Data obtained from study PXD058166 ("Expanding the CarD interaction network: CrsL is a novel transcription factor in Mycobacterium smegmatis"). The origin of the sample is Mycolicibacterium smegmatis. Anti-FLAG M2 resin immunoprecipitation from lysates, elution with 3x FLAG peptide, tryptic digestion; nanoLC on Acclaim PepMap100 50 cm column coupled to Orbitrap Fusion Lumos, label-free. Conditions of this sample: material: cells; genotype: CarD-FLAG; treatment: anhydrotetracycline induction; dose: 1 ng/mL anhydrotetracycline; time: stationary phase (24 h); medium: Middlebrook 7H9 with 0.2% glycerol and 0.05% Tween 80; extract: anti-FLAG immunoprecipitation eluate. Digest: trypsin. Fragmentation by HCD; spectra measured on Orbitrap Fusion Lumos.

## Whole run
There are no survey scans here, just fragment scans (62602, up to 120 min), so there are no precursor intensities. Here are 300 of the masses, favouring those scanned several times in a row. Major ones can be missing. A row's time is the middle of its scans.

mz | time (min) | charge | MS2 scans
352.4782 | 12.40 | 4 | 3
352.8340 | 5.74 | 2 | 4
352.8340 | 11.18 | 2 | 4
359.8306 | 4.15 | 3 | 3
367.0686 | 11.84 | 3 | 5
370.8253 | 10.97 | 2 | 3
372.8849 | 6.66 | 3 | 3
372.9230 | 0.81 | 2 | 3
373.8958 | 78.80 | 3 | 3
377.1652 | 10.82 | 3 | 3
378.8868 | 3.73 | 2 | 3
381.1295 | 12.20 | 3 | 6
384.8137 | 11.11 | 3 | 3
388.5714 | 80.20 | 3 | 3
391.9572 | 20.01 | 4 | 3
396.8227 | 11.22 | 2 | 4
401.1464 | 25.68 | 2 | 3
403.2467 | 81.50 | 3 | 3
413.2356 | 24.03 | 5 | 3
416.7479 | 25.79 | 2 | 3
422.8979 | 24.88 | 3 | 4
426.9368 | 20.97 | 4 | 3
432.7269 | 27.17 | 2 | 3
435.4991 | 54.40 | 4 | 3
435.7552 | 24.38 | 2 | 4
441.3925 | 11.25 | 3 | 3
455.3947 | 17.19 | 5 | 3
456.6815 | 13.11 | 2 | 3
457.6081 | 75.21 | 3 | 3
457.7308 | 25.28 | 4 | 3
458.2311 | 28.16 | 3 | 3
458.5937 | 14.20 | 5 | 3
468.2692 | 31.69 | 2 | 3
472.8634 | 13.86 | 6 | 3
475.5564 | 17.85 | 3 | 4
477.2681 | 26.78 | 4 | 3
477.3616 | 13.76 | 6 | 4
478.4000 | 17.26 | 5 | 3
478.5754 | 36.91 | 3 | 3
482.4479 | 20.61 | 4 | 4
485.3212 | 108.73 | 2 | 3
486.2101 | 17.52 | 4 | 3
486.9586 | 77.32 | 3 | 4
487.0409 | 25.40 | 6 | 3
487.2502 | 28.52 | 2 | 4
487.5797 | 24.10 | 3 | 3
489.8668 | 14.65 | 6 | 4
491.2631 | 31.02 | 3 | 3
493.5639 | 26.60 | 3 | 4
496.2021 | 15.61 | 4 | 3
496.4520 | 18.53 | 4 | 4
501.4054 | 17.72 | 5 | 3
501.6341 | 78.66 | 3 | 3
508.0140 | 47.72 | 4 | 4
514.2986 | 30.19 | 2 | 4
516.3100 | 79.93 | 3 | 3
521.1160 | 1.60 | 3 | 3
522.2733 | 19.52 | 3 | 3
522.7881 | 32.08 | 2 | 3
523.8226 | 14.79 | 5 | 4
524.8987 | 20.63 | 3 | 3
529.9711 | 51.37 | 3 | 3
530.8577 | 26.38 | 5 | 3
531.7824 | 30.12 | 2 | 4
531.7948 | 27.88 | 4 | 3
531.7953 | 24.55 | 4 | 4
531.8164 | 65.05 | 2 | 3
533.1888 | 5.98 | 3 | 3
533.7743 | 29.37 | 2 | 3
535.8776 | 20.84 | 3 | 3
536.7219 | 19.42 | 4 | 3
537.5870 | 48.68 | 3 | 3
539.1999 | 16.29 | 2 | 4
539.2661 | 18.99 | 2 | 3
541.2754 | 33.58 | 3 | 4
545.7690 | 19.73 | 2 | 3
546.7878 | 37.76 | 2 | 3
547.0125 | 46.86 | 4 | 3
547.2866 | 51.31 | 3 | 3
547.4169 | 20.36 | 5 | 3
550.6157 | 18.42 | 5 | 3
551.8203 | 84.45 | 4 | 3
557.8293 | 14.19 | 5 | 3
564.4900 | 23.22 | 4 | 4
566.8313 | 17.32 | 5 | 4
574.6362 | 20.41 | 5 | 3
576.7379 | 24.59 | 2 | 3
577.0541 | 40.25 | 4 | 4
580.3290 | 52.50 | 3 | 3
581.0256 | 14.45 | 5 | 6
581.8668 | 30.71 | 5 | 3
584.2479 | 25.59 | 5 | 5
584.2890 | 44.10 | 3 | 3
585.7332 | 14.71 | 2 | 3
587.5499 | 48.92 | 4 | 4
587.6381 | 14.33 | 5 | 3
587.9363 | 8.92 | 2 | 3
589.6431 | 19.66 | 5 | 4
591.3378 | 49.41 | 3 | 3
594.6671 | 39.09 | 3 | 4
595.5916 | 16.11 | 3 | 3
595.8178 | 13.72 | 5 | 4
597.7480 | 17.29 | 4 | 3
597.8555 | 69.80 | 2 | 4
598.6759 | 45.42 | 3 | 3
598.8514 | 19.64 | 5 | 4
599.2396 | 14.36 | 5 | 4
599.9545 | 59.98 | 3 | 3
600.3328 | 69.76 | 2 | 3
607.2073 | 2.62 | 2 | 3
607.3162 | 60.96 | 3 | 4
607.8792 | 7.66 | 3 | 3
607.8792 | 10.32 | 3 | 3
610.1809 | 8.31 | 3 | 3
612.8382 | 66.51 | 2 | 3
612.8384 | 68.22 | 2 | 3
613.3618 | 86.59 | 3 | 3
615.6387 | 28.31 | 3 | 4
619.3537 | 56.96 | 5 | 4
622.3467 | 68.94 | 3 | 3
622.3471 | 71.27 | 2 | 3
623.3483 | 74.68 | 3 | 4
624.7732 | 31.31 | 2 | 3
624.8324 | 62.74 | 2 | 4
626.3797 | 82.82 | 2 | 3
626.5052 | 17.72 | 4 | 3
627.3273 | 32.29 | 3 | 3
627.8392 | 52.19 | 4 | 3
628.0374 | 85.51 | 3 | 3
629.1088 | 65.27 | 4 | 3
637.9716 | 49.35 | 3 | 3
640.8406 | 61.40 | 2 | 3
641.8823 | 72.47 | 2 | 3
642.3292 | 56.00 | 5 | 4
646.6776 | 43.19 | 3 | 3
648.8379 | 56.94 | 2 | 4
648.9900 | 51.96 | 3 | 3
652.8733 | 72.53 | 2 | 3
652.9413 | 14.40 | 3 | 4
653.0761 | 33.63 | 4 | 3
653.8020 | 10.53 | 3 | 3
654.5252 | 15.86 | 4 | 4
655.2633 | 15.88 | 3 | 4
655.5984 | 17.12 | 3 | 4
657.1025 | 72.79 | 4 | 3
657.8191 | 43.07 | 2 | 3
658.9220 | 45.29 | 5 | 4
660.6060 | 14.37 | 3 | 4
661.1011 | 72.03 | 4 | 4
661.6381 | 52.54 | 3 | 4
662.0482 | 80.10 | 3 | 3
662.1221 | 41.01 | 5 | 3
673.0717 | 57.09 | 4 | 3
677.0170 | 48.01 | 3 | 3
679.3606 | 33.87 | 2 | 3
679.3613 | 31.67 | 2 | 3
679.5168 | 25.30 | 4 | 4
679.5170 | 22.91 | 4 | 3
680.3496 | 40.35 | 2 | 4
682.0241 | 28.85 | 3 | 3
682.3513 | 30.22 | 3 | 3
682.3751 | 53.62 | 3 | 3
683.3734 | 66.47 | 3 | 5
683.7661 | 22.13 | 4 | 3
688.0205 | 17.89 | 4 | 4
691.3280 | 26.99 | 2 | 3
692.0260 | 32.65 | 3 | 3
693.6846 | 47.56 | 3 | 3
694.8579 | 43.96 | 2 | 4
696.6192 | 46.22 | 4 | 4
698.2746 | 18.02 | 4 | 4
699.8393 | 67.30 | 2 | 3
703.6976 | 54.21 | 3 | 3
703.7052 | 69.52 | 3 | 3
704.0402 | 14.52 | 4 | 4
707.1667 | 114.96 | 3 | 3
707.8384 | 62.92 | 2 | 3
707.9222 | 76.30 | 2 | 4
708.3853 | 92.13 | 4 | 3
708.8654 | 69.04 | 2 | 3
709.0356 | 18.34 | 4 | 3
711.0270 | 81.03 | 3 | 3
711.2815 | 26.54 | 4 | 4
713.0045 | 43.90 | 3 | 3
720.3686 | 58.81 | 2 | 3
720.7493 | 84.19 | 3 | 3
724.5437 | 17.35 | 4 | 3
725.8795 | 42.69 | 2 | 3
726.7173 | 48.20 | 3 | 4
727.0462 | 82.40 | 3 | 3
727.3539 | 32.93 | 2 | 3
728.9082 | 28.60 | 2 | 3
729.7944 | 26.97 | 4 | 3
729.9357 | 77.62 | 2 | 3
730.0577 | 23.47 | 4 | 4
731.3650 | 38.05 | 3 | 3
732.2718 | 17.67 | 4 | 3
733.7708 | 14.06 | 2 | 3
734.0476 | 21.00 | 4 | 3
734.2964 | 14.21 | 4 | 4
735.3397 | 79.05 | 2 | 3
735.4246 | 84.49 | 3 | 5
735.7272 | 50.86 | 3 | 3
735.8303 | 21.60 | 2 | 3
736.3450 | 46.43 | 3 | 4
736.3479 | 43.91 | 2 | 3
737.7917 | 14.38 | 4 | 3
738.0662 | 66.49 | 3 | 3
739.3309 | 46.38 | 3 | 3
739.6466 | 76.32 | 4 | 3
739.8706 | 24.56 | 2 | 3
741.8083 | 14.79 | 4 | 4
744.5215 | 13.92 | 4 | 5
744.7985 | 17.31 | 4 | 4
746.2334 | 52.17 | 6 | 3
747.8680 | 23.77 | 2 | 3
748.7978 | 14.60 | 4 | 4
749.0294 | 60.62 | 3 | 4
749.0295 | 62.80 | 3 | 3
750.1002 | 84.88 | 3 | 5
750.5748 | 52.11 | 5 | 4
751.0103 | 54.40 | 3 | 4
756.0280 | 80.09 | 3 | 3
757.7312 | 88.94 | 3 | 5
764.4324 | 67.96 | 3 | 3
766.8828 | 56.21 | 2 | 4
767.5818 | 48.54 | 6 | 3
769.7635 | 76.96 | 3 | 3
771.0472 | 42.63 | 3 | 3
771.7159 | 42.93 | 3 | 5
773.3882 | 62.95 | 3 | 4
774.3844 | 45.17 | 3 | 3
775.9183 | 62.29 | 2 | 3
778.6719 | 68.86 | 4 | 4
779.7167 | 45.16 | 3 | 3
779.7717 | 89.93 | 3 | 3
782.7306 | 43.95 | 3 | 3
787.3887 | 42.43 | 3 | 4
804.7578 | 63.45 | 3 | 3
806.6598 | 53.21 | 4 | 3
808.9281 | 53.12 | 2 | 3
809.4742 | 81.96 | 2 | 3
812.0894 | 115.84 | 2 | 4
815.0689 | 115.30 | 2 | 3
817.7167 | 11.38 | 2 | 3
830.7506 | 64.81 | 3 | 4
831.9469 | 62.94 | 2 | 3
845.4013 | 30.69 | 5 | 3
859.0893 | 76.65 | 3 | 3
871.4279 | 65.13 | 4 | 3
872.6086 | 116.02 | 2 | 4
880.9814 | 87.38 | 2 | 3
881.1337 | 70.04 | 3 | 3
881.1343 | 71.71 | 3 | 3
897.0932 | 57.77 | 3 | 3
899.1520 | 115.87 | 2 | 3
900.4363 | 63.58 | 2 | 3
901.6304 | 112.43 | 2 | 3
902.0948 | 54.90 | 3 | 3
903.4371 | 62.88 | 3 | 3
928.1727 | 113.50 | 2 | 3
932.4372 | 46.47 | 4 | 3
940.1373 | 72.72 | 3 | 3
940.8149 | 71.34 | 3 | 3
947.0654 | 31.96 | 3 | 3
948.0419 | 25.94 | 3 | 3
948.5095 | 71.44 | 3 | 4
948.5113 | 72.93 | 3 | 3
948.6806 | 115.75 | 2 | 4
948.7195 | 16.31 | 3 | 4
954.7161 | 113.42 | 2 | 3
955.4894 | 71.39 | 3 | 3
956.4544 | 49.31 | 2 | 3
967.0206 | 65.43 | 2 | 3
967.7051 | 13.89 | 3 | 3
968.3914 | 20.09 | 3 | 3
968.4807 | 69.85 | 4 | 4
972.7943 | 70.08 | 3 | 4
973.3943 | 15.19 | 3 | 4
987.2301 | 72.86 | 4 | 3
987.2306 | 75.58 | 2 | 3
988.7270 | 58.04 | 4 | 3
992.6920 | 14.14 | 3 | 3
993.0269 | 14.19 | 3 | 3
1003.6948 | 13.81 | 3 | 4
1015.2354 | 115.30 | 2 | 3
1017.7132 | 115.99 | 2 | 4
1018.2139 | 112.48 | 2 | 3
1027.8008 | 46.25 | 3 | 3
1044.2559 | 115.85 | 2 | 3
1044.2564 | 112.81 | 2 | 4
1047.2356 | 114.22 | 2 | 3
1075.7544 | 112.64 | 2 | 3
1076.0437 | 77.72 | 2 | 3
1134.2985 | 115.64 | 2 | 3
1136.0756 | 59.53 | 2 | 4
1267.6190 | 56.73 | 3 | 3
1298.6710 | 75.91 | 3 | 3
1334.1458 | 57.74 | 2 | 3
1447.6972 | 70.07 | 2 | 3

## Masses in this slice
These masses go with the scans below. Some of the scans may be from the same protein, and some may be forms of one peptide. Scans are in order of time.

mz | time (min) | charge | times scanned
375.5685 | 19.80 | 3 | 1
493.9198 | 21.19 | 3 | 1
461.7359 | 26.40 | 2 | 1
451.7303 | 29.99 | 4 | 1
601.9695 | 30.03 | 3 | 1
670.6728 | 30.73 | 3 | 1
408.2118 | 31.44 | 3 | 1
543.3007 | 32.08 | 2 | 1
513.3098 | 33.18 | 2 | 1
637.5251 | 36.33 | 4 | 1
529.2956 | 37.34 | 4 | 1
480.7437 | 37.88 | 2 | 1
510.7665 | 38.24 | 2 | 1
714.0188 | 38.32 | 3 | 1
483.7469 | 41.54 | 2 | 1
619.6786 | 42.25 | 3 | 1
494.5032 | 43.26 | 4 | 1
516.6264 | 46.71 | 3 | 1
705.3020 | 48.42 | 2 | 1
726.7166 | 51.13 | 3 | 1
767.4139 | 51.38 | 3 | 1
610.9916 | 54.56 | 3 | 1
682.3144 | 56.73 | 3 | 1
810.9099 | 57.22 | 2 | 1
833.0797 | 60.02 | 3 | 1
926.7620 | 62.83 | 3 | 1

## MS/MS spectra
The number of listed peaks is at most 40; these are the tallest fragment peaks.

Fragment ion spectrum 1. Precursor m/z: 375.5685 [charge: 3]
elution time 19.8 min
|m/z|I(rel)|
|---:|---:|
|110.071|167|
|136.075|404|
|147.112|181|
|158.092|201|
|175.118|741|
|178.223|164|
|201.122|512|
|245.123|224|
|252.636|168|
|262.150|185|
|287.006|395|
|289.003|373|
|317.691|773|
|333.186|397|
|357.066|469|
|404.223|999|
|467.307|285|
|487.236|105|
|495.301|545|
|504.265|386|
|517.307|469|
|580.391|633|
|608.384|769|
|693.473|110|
Best candidate: VARPAILAASR (near certain)
From: proline dehydrogenase (MSMEI_4989, I7FRM7)
Explained peaks: 158.092 = y1-NH3; 175.118 = y1; 245.123 = y2-NH3; 262.150 = y2; 333.186 = y3; 404.223 = y4; 467.307 = a5; 495.301 = b5; 517.307 = y5; 580.391 = a6; 608.384 = b6

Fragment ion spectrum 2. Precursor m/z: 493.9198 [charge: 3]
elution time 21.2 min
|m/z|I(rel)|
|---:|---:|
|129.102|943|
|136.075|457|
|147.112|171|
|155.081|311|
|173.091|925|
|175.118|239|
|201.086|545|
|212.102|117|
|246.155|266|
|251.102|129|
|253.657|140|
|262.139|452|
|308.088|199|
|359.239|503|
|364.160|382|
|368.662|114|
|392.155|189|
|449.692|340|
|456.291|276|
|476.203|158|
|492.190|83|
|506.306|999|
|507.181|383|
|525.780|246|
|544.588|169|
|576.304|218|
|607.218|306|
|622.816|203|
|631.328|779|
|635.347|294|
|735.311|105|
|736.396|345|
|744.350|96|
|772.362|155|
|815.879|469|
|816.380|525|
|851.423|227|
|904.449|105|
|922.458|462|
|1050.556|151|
Best candidate: AEQTKADTEFLAR (near certain)
From: Integral membrane protein (MSMEG_5066, A0R2C8)
Explained peaks: 173.091 = a2; 175.118 = y1; 201.086 = b2; 246.155 = y2; 253.657 = y4++; 359.239 = y3; 506.306 = y4; 525.780 = y9++; 576.304 = y10++; 631.328 = y11-H2O++; 635.347 = y5; 736.396 = y6; 744.350 = b7; 851.423 = y7; 904.449 = y8-H2O; 922.458 = y8; 1050.556 = y9

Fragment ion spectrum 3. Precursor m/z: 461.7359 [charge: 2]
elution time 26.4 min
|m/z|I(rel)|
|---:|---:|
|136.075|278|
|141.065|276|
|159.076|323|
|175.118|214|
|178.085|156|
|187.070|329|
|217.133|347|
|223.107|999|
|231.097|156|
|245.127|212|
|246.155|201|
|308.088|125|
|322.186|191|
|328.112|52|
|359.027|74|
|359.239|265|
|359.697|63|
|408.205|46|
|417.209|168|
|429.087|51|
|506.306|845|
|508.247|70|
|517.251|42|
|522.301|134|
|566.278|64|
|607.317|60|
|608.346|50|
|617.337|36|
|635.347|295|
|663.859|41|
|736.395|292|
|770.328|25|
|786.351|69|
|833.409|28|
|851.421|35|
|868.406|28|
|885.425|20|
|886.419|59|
Against scan 2, the neutral mass is about 557.28 Da lighter. Recurring here: scan 2's y1, y2, y3, y4, y5, y6 and y7. Shifted by that mass: that scan's b7 to 187.070 (b2 here).
Best candidate: ADTEFLAR (near certain)
From: Integral membrane protein (MSMEG_5066, A0R2C8)
Explained peaks: 159.076 = a2; 175.118 = y1; 187.070 = b2; 231.097 = internal TE; 246.155 = y2; 359.239 = y3; 359.697 = y6-H2O++; 417.209 = y7-H2O++; 506.306 = y4; 617.337 = y5-H2O; 635.347 = y5; 736.395 = y6; 833.409 = y7-H2O; 851.421 = y7

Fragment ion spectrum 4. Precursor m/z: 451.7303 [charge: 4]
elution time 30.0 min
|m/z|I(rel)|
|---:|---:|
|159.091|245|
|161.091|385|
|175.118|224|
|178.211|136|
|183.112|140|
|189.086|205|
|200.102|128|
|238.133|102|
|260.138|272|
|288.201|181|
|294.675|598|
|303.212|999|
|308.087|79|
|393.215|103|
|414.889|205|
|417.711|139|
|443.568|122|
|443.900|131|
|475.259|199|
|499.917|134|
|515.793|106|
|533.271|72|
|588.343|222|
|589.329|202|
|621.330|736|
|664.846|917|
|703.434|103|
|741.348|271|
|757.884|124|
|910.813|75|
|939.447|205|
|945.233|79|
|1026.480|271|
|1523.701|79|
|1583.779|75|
Best candidate: TSTWSPDRLGDLGDKR (near certain)
From: Short-chain dehydrogenase/reductase SDR (MSMEI_6381, I7GB26)
Explained peaks: 159.091 = y4+++; 161.091 = a2; 175.118 = y1; 189.086 = b2; 238.133 = y4++; 294.675 = y5++; 303.212 = y2; 443.568 = y12+++; 443.900 = y12+++ iso1; 475.259 = y4; 588.343 = y5; 621.330 = y11++; 664.846 = y12++; 757.884 = y13++

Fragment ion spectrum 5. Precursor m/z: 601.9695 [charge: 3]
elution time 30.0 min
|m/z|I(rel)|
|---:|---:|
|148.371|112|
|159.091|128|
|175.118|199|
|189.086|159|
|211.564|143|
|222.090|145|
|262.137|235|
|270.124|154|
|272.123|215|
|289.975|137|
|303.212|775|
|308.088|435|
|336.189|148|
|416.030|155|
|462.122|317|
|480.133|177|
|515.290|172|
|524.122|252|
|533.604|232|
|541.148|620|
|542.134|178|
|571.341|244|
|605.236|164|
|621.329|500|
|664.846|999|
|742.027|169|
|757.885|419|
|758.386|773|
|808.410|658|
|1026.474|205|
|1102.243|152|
The same neutral mass as scan 4, in a different charge state and at about the same time. Shared peaks include that scan's b2, y1, y2, y11++, y12++ and y13++.
Best candidate: TSTWSPDRLGDLGDKR (very likely)
From: Short-chain dehydrogenase/reductase SDR (MSMEI_6381, I7GB26)
Explained peaks: 159.091 = imm. W; 175.118 = y1; 189.086 = b2; 262.137 = a3; 272.123 = b3-H2O; 303.212 = y2; 515.290 = y9++; 621.329 = y11++; 664.846 = y12++; 757.885 = y13++; 808.410 = y14++

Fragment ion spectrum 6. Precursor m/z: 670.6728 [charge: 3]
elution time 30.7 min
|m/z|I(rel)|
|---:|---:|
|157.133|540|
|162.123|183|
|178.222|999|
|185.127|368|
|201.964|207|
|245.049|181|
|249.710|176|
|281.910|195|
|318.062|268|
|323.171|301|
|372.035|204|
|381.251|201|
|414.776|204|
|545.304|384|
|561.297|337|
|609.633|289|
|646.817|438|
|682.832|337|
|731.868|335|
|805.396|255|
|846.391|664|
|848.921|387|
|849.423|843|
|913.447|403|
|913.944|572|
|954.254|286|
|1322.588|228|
Best candidate: ALESFVAHTQEHVSGEIR (very likely)
From: Argininosuccinate synthase (argG, A0QYS6)
Explained peaks: 157.133 = a2; 185.127 = b2; 561.297 = y5; 646.817 = y11++; 731.868 = y13++; 805.396 = y14++; 848.921 = y15++; 913.447 = y16++; 913.944 = y16++ iso1

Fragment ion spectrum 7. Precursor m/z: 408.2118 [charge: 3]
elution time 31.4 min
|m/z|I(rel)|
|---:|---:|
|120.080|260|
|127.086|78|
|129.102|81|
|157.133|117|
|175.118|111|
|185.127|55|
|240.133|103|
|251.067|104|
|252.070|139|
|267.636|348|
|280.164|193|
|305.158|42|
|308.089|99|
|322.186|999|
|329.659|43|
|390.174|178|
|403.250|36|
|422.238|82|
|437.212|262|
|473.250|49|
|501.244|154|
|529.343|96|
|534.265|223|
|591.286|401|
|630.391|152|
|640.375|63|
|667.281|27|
Best candidate: EKGGFLGPDFR (near certain)
From: NADH ubiquinone oxidoreductase 20 kDa subunit (MSMEI_2206, I7G634)
Explained peaks: 120.080 = imm. F; 175.118 = y1; 240.133 = b2-H2O; 267.636 = y4++; 305.158 = y2-NH3; 322.186 = y2; 437.212 = y3; 501.244 = b5-H2O; 534.265 = y4; 591.286 = y5

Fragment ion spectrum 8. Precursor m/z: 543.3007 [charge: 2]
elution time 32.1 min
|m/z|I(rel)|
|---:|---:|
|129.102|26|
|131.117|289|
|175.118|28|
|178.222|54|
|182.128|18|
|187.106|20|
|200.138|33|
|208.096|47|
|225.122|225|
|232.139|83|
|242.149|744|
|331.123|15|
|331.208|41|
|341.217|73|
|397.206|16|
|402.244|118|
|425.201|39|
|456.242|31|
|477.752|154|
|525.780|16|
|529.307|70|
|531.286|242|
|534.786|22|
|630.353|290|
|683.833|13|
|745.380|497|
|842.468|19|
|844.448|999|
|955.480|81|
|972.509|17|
Best candidate: LQVDVEAVGR (near certain)
From: Integral membrane protein (MSMEG_5066, A0R2C8)
Explained peaks: 175.118 = y1; 225.122 = b2-NH3; 232.139 = y2; 242.149 = b2; 331.208 = y3; 341.217 = b3; 402.244 = y4; 456.242 = b4; 477.752 = y9-H2O++; 531.286 = y5; 534.786 = p-NH3++; 630.353 = y6; 745.380 = y7; 844.448 = y8; 955.480 = y9-NH3; 972.509 = y9

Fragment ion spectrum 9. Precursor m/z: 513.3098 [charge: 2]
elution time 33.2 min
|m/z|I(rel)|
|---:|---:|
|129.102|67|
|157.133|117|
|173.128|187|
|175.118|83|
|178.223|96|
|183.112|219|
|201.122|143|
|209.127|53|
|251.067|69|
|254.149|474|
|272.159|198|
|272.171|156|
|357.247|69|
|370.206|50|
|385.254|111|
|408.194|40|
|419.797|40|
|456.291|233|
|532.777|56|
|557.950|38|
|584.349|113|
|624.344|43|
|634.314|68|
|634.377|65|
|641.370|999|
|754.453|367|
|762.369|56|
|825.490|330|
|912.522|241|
Best candidate: LSALGQALPR (near certain)
From: proline dehydrogenase (MSMEI_4989, I7FRM7)
Explained peaks: 173.128 = a2; 175.118 = y1; 183.112 = b2-H2O; 201.122 = b2; 254.149 = b3-H2O; 272.159 = b3; 272.171 = y2; 370.206 = internal ALGQ; 385.254 = y3; 456.291 = y4; 584.349 = y5; 825.490 = y8; 912.522 = y9

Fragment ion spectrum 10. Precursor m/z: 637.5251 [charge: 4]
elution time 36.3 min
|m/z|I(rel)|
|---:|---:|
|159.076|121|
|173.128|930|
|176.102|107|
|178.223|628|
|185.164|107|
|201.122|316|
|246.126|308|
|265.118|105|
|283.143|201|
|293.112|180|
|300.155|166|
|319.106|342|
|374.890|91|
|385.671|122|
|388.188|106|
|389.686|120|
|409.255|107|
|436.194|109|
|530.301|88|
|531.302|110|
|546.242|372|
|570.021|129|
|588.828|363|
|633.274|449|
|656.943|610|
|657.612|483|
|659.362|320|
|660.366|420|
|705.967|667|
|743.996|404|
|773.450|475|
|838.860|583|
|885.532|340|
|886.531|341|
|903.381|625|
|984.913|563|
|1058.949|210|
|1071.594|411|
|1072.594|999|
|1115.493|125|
Best candidate: TGC[Carbamidomethyl]LFYEFGC[Carbamidomethyl]RGPMTHSPC[Carbamidomethyl]NR (very likely)
From: NADH ubiquinone oxidoreductase 20 kDa subunit (MSMEI_2206, I7G634)
Explained peaks: 159.076 = b2; 319.106 = b3; 385.671 = y6++; 436.194 = y7++; 546.242 = y4; 633.274 = y5; 656.943 = y16+++; 705.967 = y17+++; 903.381 = y15++; 984.913 = y16++

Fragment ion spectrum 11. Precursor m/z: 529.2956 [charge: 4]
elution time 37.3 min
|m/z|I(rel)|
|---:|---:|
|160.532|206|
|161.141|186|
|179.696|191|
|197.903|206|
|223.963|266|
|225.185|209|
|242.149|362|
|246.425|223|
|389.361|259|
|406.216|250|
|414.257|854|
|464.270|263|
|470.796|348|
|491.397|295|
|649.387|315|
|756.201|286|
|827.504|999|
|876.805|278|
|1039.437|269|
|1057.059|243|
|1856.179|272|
Best candidate: EKAIAFAEENAIPINVTKR (toss-up)
From: Argininosuccinate synthase (argG, A0QYS6), if the peptide is right
Explained peaks: 414.257 = y7++; 470.796 = y8++; 827.504 = y7

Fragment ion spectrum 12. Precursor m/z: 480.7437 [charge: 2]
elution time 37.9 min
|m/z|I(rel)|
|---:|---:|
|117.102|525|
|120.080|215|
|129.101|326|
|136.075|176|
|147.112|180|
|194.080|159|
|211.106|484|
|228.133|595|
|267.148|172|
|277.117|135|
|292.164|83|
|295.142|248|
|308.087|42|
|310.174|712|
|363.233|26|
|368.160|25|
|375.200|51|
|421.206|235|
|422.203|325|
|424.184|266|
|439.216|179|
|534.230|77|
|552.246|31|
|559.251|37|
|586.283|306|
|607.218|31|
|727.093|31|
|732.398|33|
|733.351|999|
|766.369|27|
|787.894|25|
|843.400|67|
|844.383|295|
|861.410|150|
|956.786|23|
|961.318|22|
Best candidate: VQFFEYK (near certain)
From: NADH ubiquinone oxidoreductase 20 kDa subunit (MSMEI_2206, I7G634)
Explained peaks: 120.080 = imm. F; 129.101 = y1-H2O; 136.075 = imm. Y; 147.112 = y1; 211.106 = b2-NH3; 228.133 = b2; 267.148 = internal FF-CO; 277.117 = internal FE; 292.164 = y2-H2O; 295.142 = internal FF; 310.174 = y2; 375.200 = b3; 421.206 = y3-H2O; 422.203 = y6-H2O++; 424.184 = internal FFE; 439.216 = y3; 552.246 = internal QFFE; 586.283 = y4; 733.351 = y5; 843.400 = y6-H2O; 844.383 = y6-NH3; 861.410 = y6

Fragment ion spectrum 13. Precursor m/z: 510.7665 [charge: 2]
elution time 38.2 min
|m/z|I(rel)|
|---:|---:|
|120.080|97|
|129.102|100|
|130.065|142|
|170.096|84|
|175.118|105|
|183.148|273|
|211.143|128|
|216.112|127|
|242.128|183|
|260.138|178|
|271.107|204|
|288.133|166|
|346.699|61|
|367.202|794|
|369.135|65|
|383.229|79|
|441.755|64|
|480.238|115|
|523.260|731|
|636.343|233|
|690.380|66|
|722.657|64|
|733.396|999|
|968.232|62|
Best candidate: WTPLGAYGR (near certain)
From: Short-chain dehydrogenase/reductase SDR (MSMEI_6381, I7GB26)
Explained peaks: 175.118 = y1; 183.148 = internal PL-CO; 211.143 = internal PL; 260.138 = a2; 288.133 = b2; 367.202 = y7++; 523.260 = y5; 636.343 = y6; 733.396 = y7

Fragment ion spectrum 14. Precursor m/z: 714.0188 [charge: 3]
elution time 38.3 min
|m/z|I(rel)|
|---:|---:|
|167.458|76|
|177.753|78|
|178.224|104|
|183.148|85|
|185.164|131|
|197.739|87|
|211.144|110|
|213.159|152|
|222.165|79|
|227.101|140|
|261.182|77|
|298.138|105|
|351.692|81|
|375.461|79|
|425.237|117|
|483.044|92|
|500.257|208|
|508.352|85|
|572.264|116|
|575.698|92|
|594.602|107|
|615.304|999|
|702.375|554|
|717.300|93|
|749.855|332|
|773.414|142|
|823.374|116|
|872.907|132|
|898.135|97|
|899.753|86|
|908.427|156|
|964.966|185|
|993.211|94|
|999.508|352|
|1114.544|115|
Best candidate: ASSPASSEPIVDPEAPITSER (very likely)
From: Iron permease FTR1 (MSMEI_5269, I7G7L6)
Explained peaks: 298.138 = internal PEA; 351.692 = y6++; 425.237 = internal PIVD; 500.257 = y9++; 702.375 = y6; 717.300 = b8; 773.414 = y7; 999.508 = y9; 1114.544 = y10

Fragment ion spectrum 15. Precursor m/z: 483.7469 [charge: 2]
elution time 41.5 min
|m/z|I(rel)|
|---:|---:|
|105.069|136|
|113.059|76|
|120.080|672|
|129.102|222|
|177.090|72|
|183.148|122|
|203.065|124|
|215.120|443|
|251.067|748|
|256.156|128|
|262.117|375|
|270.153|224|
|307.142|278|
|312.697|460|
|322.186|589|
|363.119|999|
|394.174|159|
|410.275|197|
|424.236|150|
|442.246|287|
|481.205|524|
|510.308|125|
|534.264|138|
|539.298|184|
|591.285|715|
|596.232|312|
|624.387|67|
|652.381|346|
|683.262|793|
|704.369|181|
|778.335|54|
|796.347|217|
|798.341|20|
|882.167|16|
Best candidate: GGFLGPDFR with an M+1 precursor (near certain)
From: NADH ubiquinone oxidoreductase 20 kDa subunit (MSMEI_2206, I7G634)
Explained peaks: 120.080 = imm. F; 262.117 = b3; 322.186 = y2; 534.264 = y4; 591.285 = y5; 704.369 = y6

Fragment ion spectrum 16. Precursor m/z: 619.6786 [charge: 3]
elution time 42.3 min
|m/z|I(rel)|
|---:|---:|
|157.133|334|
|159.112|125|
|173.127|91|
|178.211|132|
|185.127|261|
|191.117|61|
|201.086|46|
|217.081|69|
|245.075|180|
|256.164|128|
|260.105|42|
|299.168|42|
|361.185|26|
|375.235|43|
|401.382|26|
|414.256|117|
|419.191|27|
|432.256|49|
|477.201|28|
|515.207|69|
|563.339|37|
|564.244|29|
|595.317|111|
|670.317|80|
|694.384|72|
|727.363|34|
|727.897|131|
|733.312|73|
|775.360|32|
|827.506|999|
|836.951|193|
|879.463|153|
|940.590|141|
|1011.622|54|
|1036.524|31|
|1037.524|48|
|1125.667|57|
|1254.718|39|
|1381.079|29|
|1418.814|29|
Best candidate: AIAFAEENAIPINVTKR (near certain)
From: Argininosuccinate synthase (argG, A0QYS6)
Explained peaks: 157.133 = a2; 185.127 = b2; 201.086 = internal AE; 256.164 = b3; 299.168 = internal NAI; 414.256 = y7++; 419.191 = internal AFAE; 563.339 = y10++; 727.897 = y13++; 827.506 = y7; 836.951 = y15++; 940.590 = y8; 1011.622 = y9; 1125.667 = y10; 1254.718 = y11

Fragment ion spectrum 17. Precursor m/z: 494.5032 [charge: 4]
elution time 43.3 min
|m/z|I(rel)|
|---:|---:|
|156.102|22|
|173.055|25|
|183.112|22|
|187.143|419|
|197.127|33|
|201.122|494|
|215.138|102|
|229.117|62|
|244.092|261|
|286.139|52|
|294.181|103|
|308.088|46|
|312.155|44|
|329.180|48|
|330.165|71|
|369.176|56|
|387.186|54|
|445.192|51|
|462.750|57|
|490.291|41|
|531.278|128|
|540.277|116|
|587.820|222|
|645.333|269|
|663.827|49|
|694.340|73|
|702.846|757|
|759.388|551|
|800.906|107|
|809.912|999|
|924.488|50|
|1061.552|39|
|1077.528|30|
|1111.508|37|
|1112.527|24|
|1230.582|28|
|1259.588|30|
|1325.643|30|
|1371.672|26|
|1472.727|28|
Best candidate: AGDITLDDLHRPETFFK (near certain)
From: NADH ubiquinone oxidoreductase 20 kDa subunit (MSMEI_2206, I7G634)
Explained peaks: 173.055 = internal GD; 187.143 = internal IT-CO; 197.127 = internal IT-H2O; 201.122 = internal DI-CO; 215.138 = internal IT; 229.117 = internal DI; 244.092 = b3; 286.139 = internal GDI; 294.181 = y2; 312.155 = internal DIT-H2O; 330.165 = internal DIT; 387.186 = internal GDIT; 445.192 = internal TLDD; 462.750 = y7++; 531.278 = y8++; 540.277 = y13+++; 587.820 = y9++; 645.333 = y10++; 694.340 = y11-NH3++; 702.846 = y11++; 759.388 = y12++; 800.906 = y13-H2O++; 809.912 = y13++; 924.488 = y7; 1061.552 = y8

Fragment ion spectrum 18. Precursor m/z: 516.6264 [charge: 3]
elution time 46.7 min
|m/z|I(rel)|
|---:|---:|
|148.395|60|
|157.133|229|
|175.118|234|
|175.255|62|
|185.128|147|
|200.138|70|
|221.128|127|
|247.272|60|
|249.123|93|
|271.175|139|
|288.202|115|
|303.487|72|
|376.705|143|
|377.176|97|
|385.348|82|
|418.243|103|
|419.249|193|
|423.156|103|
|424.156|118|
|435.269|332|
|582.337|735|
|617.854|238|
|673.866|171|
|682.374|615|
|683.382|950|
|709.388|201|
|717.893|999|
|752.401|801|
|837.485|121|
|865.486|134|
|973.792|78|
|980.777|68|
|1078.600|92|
Best candidate: LAERPANLTFFLR (near certain)
From: proline dehydrogenase (MSMEI_4989, I7FRM7)
Explained peaks: 157.133 = a2; 175.118 = y1; 185.128 = b2; 221.128 = internal TF-CO; 249.123 = internal TF; 271.175 = y2-NH3; 288.202 = y2; 376.705 = b7++; 418.243 = y3-NH3; 435.269 = y3; 582.337 = y4; 617.854 = y10++; 673.866 = y11-NH3++; 682.374 = y11++; 683.382 = y5; 717.893 = y12++; 752.401 = b7; 837.485 = a8; 865.486 = b8; 1078.600 = y9

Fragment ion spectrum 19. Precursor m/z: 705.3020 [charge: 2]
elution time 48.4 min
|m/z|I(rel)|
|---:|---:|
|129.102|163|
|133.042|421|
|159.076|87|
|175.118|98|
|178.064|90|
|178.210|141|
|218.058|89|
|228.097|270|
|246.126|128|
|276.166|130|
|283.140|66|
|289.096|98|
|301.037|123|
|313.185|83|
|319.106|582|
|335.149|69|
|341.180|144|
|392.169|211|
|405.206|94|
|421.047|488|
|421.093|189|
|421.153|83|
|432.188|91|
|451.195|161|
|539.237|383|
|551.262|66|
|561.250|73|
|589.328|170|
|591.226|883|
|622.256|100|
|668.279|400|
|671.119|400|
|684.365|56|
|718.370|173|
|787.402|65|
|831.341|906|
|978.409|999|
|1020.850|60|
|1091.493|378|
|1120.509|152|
Best candidate: TGC[Carbamidomethyl]LFYEFGC[Carbamidomethyl]R (near certain)
From: NADH ubiquinone oxidoreductase 20 kDa subunit (MSMEI_2206, I7G634)
Explained peaks: 133.042 = imm. C(cam); 159.076 = b2; 175.118 = y1; 218.058 = internal GC[Carbamidomethyl]; 319.106 = b3; 335.149 = y2; 392.169 = y3; 432.188 = b4; 539.237 = y4; 561.250 = b5-H2O; 668.279 = y5; 831.341 = y6; 978.409 = y7; 1091.493 = y8

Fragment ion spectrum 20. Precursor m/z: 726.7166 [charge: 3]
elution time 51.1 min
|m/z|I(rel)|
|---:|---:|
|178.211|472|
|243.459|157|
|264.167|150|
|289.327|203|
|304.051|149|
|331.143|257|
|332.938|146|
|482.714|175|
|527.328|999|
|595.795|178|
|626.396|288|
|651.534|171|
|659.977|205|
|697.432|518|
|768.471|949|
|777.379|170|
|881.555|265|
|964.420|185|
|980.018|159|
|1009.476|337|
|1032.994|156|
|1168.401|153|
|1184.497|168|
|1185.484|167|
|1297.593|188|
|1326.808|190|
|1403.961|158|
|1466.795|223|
Best candidate: GYPMVASHDPEIIAAVPALAR (very likely)
From: proline dehydrogenase (MSMEI_4989, I7FRM7)
Explained peaks: 264.167 = y5++; 527.328 = y5; 626.396 = y6; 697.432 = y7; 768.471 = y8; 881.555 = y9; 1184.497 = b11; 1297.593 = b12

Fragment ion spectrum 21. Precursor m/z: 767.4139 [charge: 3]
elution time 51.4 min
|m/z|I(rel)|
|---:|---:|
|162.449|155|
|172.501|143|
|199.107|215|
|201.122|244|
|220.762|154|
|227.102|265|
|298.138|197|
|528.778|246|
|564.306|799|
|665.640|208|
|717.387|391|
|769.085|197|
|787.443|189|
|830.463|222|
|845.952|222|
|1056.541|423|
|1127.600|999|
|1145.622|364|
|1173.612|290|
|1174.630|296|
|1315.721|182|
Best candidate: VVDRFVAGETVPEALDATAALR (toss-up)
From: proline dehydrogenase (MSMEI_4989, I7FRM7), if the peptide is right
Explained peaks: 199.107 = internal PE-CO; 201.122 = internal TV; 227.102 = internal PE; 298.138 = internal PEA; 528.778 = b10-H2O++; 564.306 = y11++; 717.387 = y7; 787.443 = b7; 830.463 = y8; 1056.541 = b10-H2O; 1127.600 = y11; 1145.622 = a11; 1173.612 = b11

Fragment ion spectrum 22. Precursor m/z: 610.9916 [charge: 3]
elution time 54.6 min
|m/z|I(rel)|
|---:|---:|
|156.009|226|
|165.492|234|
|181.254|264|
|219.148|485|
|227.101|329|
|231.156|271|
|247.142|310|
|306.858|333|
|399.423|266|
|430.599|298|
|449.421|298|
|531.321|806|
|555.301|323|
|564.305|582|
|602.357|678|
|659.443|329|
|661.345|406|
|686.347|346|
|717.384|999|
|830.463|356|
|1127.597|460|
Best candidate: FVAGETVPEALDATAALR (very likely)
From: proline dehydrogenase (MSMEI_4989, I7FRM7)
Explained peaks: 219.148 = a2; 227.101 = internal PE; 247.142 = b2; 531.321 = y5; 555.301 = y11-H2O++; 564.305 = y11++; 602.357 = y6; 686.347 = b7-H2O; 717.384 = y7; 830.463 = y8; 1127.597 = y11

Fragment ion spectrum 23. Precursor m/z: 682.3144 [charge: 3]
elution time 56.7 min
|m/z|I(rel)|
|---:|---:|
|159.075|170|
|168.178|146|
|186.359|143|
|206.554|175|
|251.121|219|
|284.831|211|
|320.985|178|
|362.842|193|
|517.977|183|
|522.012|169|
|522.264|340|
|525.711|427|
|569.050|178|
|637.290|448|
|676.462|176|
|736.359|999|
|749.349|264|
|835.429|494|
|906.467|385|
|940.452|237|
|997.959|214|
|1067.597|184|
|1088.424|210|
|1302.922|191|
Best candidate: SAVAC[Carbamidomethyl]DYETAAAVVDFAER (very likely)
From: Short-chain dehydrogenase/reductase SDR (MSMEI_6381, I7GB26)
Explained peaks: 159.075 = b2; 522.264 = y4; 637.290 = y5; 736.359 = y6; 835.429 = y7; 906.467 = y8

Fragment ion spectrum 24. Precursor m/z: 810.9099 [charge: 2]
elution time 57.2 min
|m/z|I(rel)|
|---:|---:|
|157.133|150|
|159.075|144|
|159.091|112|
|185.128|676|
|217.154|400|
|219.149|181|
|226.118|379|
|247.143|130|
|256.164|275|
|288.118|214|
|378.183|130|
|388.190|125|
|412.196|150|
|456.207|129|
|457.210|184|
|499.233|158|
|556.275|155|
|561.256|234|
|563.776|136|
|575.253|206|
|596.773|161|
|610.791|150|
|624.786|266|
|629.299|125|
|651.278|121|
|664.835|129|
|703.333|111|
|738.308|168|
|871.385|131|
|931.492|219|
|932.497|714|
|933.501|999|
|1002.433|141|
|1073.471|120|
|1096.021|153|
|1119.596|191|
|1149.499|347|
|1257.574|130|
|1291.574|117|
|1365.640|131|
Best candidate: IAAPQWSKEDMFVV (very likely)
From: NADH ubiquinone oxidoreductase 20 kDa subunit (MSMEI_2206, I7G634)
Explained peaks: 157.133 = a2; 159.091 = imm. W; 185.128 = b2; 217.154 = y2; 256.164 = b3; 378.183 = internal MFV; 412.196 = internal PQW; 563.776 = b10++; 629.299 = b11++; 1257.574 = b11; 1365.640 = y11

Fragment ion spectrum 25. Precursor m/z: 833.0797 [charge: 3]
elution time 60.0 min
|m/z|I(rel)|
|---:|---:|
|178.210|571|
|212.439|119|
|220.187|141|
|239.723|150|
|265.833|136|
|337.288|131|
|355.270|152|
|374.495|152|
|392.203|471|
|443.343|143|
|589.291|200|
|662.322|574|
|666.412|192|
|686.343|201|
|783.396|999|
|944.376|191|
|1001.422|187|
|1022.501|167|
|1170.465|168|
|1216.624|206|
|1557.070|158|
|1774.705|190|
Best candidate: ELEEIRDMISELQQPPPTTDR (toss-up)
From: Integral membrane protein (MSMEG_5066, A0R2C8), if the peptide is right
Explained peaks: 392.203 = y7++; 589.291 = y5; 686.343 = y6; 783.396 = y7; 1022.501 = y9-NH3

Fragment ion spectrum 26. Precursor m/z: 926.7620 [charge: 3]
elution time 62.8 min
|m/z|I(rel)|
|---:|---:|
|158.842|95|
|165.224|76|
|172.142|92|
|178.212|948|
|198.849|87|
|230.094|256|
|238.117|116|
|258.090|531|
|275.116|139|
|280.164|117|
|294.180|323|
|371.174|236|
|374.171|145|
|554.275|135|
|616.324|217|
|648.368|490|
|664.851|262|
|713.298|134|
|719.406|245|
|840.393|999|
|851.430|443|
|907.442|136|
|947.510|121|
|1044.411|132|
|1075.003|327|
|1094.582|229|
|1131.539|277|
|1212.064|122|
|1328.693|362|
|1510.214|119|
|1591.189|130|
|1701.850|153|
Best candidate: AGMPC[Carbamidomethyl]LGC[Carbamidomethyl]TEPEFPHFDLAPGTVFK (very likely)
From: NADH ubiquinone oxidoreductase 20 kDa subunit (MSMEI_2206, I7G634)
Explained peaks: 230.094 = internal PC[Carbamidomethyl]-CO; 258.090 = internal PC[Carbamidomethyl]; 294.180 = y2; 371.174 = internal PC[Carbamidomethyl]L; 374.171 = internal PEF; 616.324 = y11++; 648.368 = y6; 664.851 = y12++; 719.406 = y7; 840.393 = y22+++; 851.430 = y15++; 907.442 = y16-NH3++; 947.510 = y9; 1075.003 = y19++; 1094.582 = y10; 1131.539 = y20++; 1328.693 = y12; 1701.850 = y15

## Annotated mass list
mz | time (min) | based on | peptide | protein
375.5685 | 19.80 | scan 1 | VARPAILAASR | proline dehydrogenase (I7FRM7)
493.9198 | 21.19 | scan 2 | AEQTKADTEFLAR | Integral membrane protein (A0R2C8)
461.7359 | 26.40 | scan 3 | ADTEFLAR | Integral membrane protein (A0R2C8)
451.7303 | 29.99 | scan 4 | TSTWSPDRLGDLGDKR | Short-chain dehydrogenase/reductase SDR (I7GB26)
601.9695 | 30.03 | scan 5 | TSTWSPDRLGDLGDKR | Short-chain dehydrogenase/reductase SDR (I7GB26)
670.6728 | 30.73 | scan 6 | ALESFVAHTQEHVSGEIR | argG
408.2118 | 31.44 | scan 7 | EKGGFLGPDFR | NADH ubiquinone oxidoreductase 20 kDa subunit (I7G634)
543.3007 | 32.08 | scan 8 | LQVDVEAVGR | Integral membrane protein (A0R2C8)
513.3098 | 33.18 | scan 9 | LSALGQALPR | proline dehydrogenase (I7FRM7)
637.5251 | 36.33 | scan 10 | TGC[Carbamidomethyl]LFYEFGC[Carbamidomethyl]RGPMTHSPC[Carbamidomethyl]NR | NADH ubiquinone oxidoreductase 20 kDa subunit (I7G634)
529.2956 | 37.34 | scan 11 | EKAIAFAEENAIPINVTKR (uncertain) | argG, if the peptide is right
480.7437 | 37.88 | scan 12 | VQFFEYK | NADH ubiquinone oxidoreductase 20 kDa subunit (I7G634)
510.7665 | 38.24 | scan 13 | WTPLGAYGR | Short-chain dehydrogenase/reductase SDR (I7GB26)
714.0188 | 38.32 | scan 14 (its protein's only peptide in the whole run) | ASSPASSEPIVDPEAPITSER | Iron permease FTR1 (I7G7L6) (rests on one peptide)
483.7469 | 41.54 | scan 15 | GGFLGPDFR with an M+1 precursor | NADH ubiquinone oxidoreductase 20 kDa subunit (I7G634)
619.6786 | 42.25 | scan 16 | AIAFAEENAIPINVTKR | argG
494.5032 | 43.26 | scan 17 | AGDITLDDLHRPETFFK | NADH ubiquinone oxidoreductase 20 kDa subunit (I7G634)
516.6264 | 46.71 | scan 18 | LAERPANLTFFLR | proline dehydrogenase (I7FRM7)
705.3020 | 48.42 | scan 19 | TGC[Carbamidomethyl]LFYEFGC[Carbamidomethyl]R | NADH ubiquinone oxidoreductase 20 kDa subunit (I7G634)
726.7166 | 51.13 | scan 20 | GYPMVASHDPEIIAAVPALAR | proline dehydrogenase (I7FRM7)
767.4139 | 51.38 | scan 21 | VVDRFVAGETVPEALDATAALR (uncertain) | proline dehydrogenase (I7FRM7), if the peptide is right
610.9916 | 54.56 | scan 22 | FVAGETVPEALDATAALR | proline dehydrogenase (I7FRM7)
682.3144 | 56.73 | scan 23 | SAVAC[Carbamidomethyl]DYETAAAVVDFAER | Short-chain dehydrogenase/reductase SDR (I7GB26)
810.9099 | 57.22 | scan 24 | IAAPQWSKEDMFVV | NADH ubiquinone oxidoreductase 20 kDa subunit (I7G634)
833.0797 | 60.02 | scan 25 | ELEEIRDMISELQQPPPTTDR (uncertain) | Integral membrane protein (A0R2C8), if the peptide is right
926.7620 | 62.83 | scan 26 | AGMPC[Carbamidomethyl]LGC[Carbamidomethyl]TEPEFPHFDLAPGTVFK | NADH ubiquinone oxidoreductase 20 kDa subunit (I7G634)

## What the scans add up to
- Scans 1, 9, 18, 20 and 22: 5 peptides of proline dehydrogenase (MSMEI_4989, I7FRM7). These scans cover residues 7-17, 38-55, 107-116, 229-249 and 299-311 of its 317 residues. Scan 21 may belong here too.
- Scans 2, 3 and 8: 3 peptides of Integral membrane protein (MSMEG_5066, A0R2C8). These scans cover residues 21-30 and 112-124 of its 182 residues. Scan 25 may belong here too.
- Scans 4, 5, 13 and 23: 3 peptides of Short-chain dehydrogenase/reductase SDR (MSMEI_6381, I7GB26). These scans cover residues 2-17, 163-171 and 274-292 of its 300 residues.
- Scans 6 and 16: 2 peptides of Argininosuccinate synthase (argG, A0QYS6). These scans cover residues 155-171 and 323-340 of its 399 residues. Scan 11 may belong here too.
- Scans 7, 10, 12, 15, 17, 19, 24 and 26: 8 peptides of NADH ubiquinone oxidoreductase 20 kDa subunit (MSMEI_2206, I7G634). These scans cover residues 138-148, 180-196, 206-212, 224-244, 256-280 and 310-323 of its 323 residues.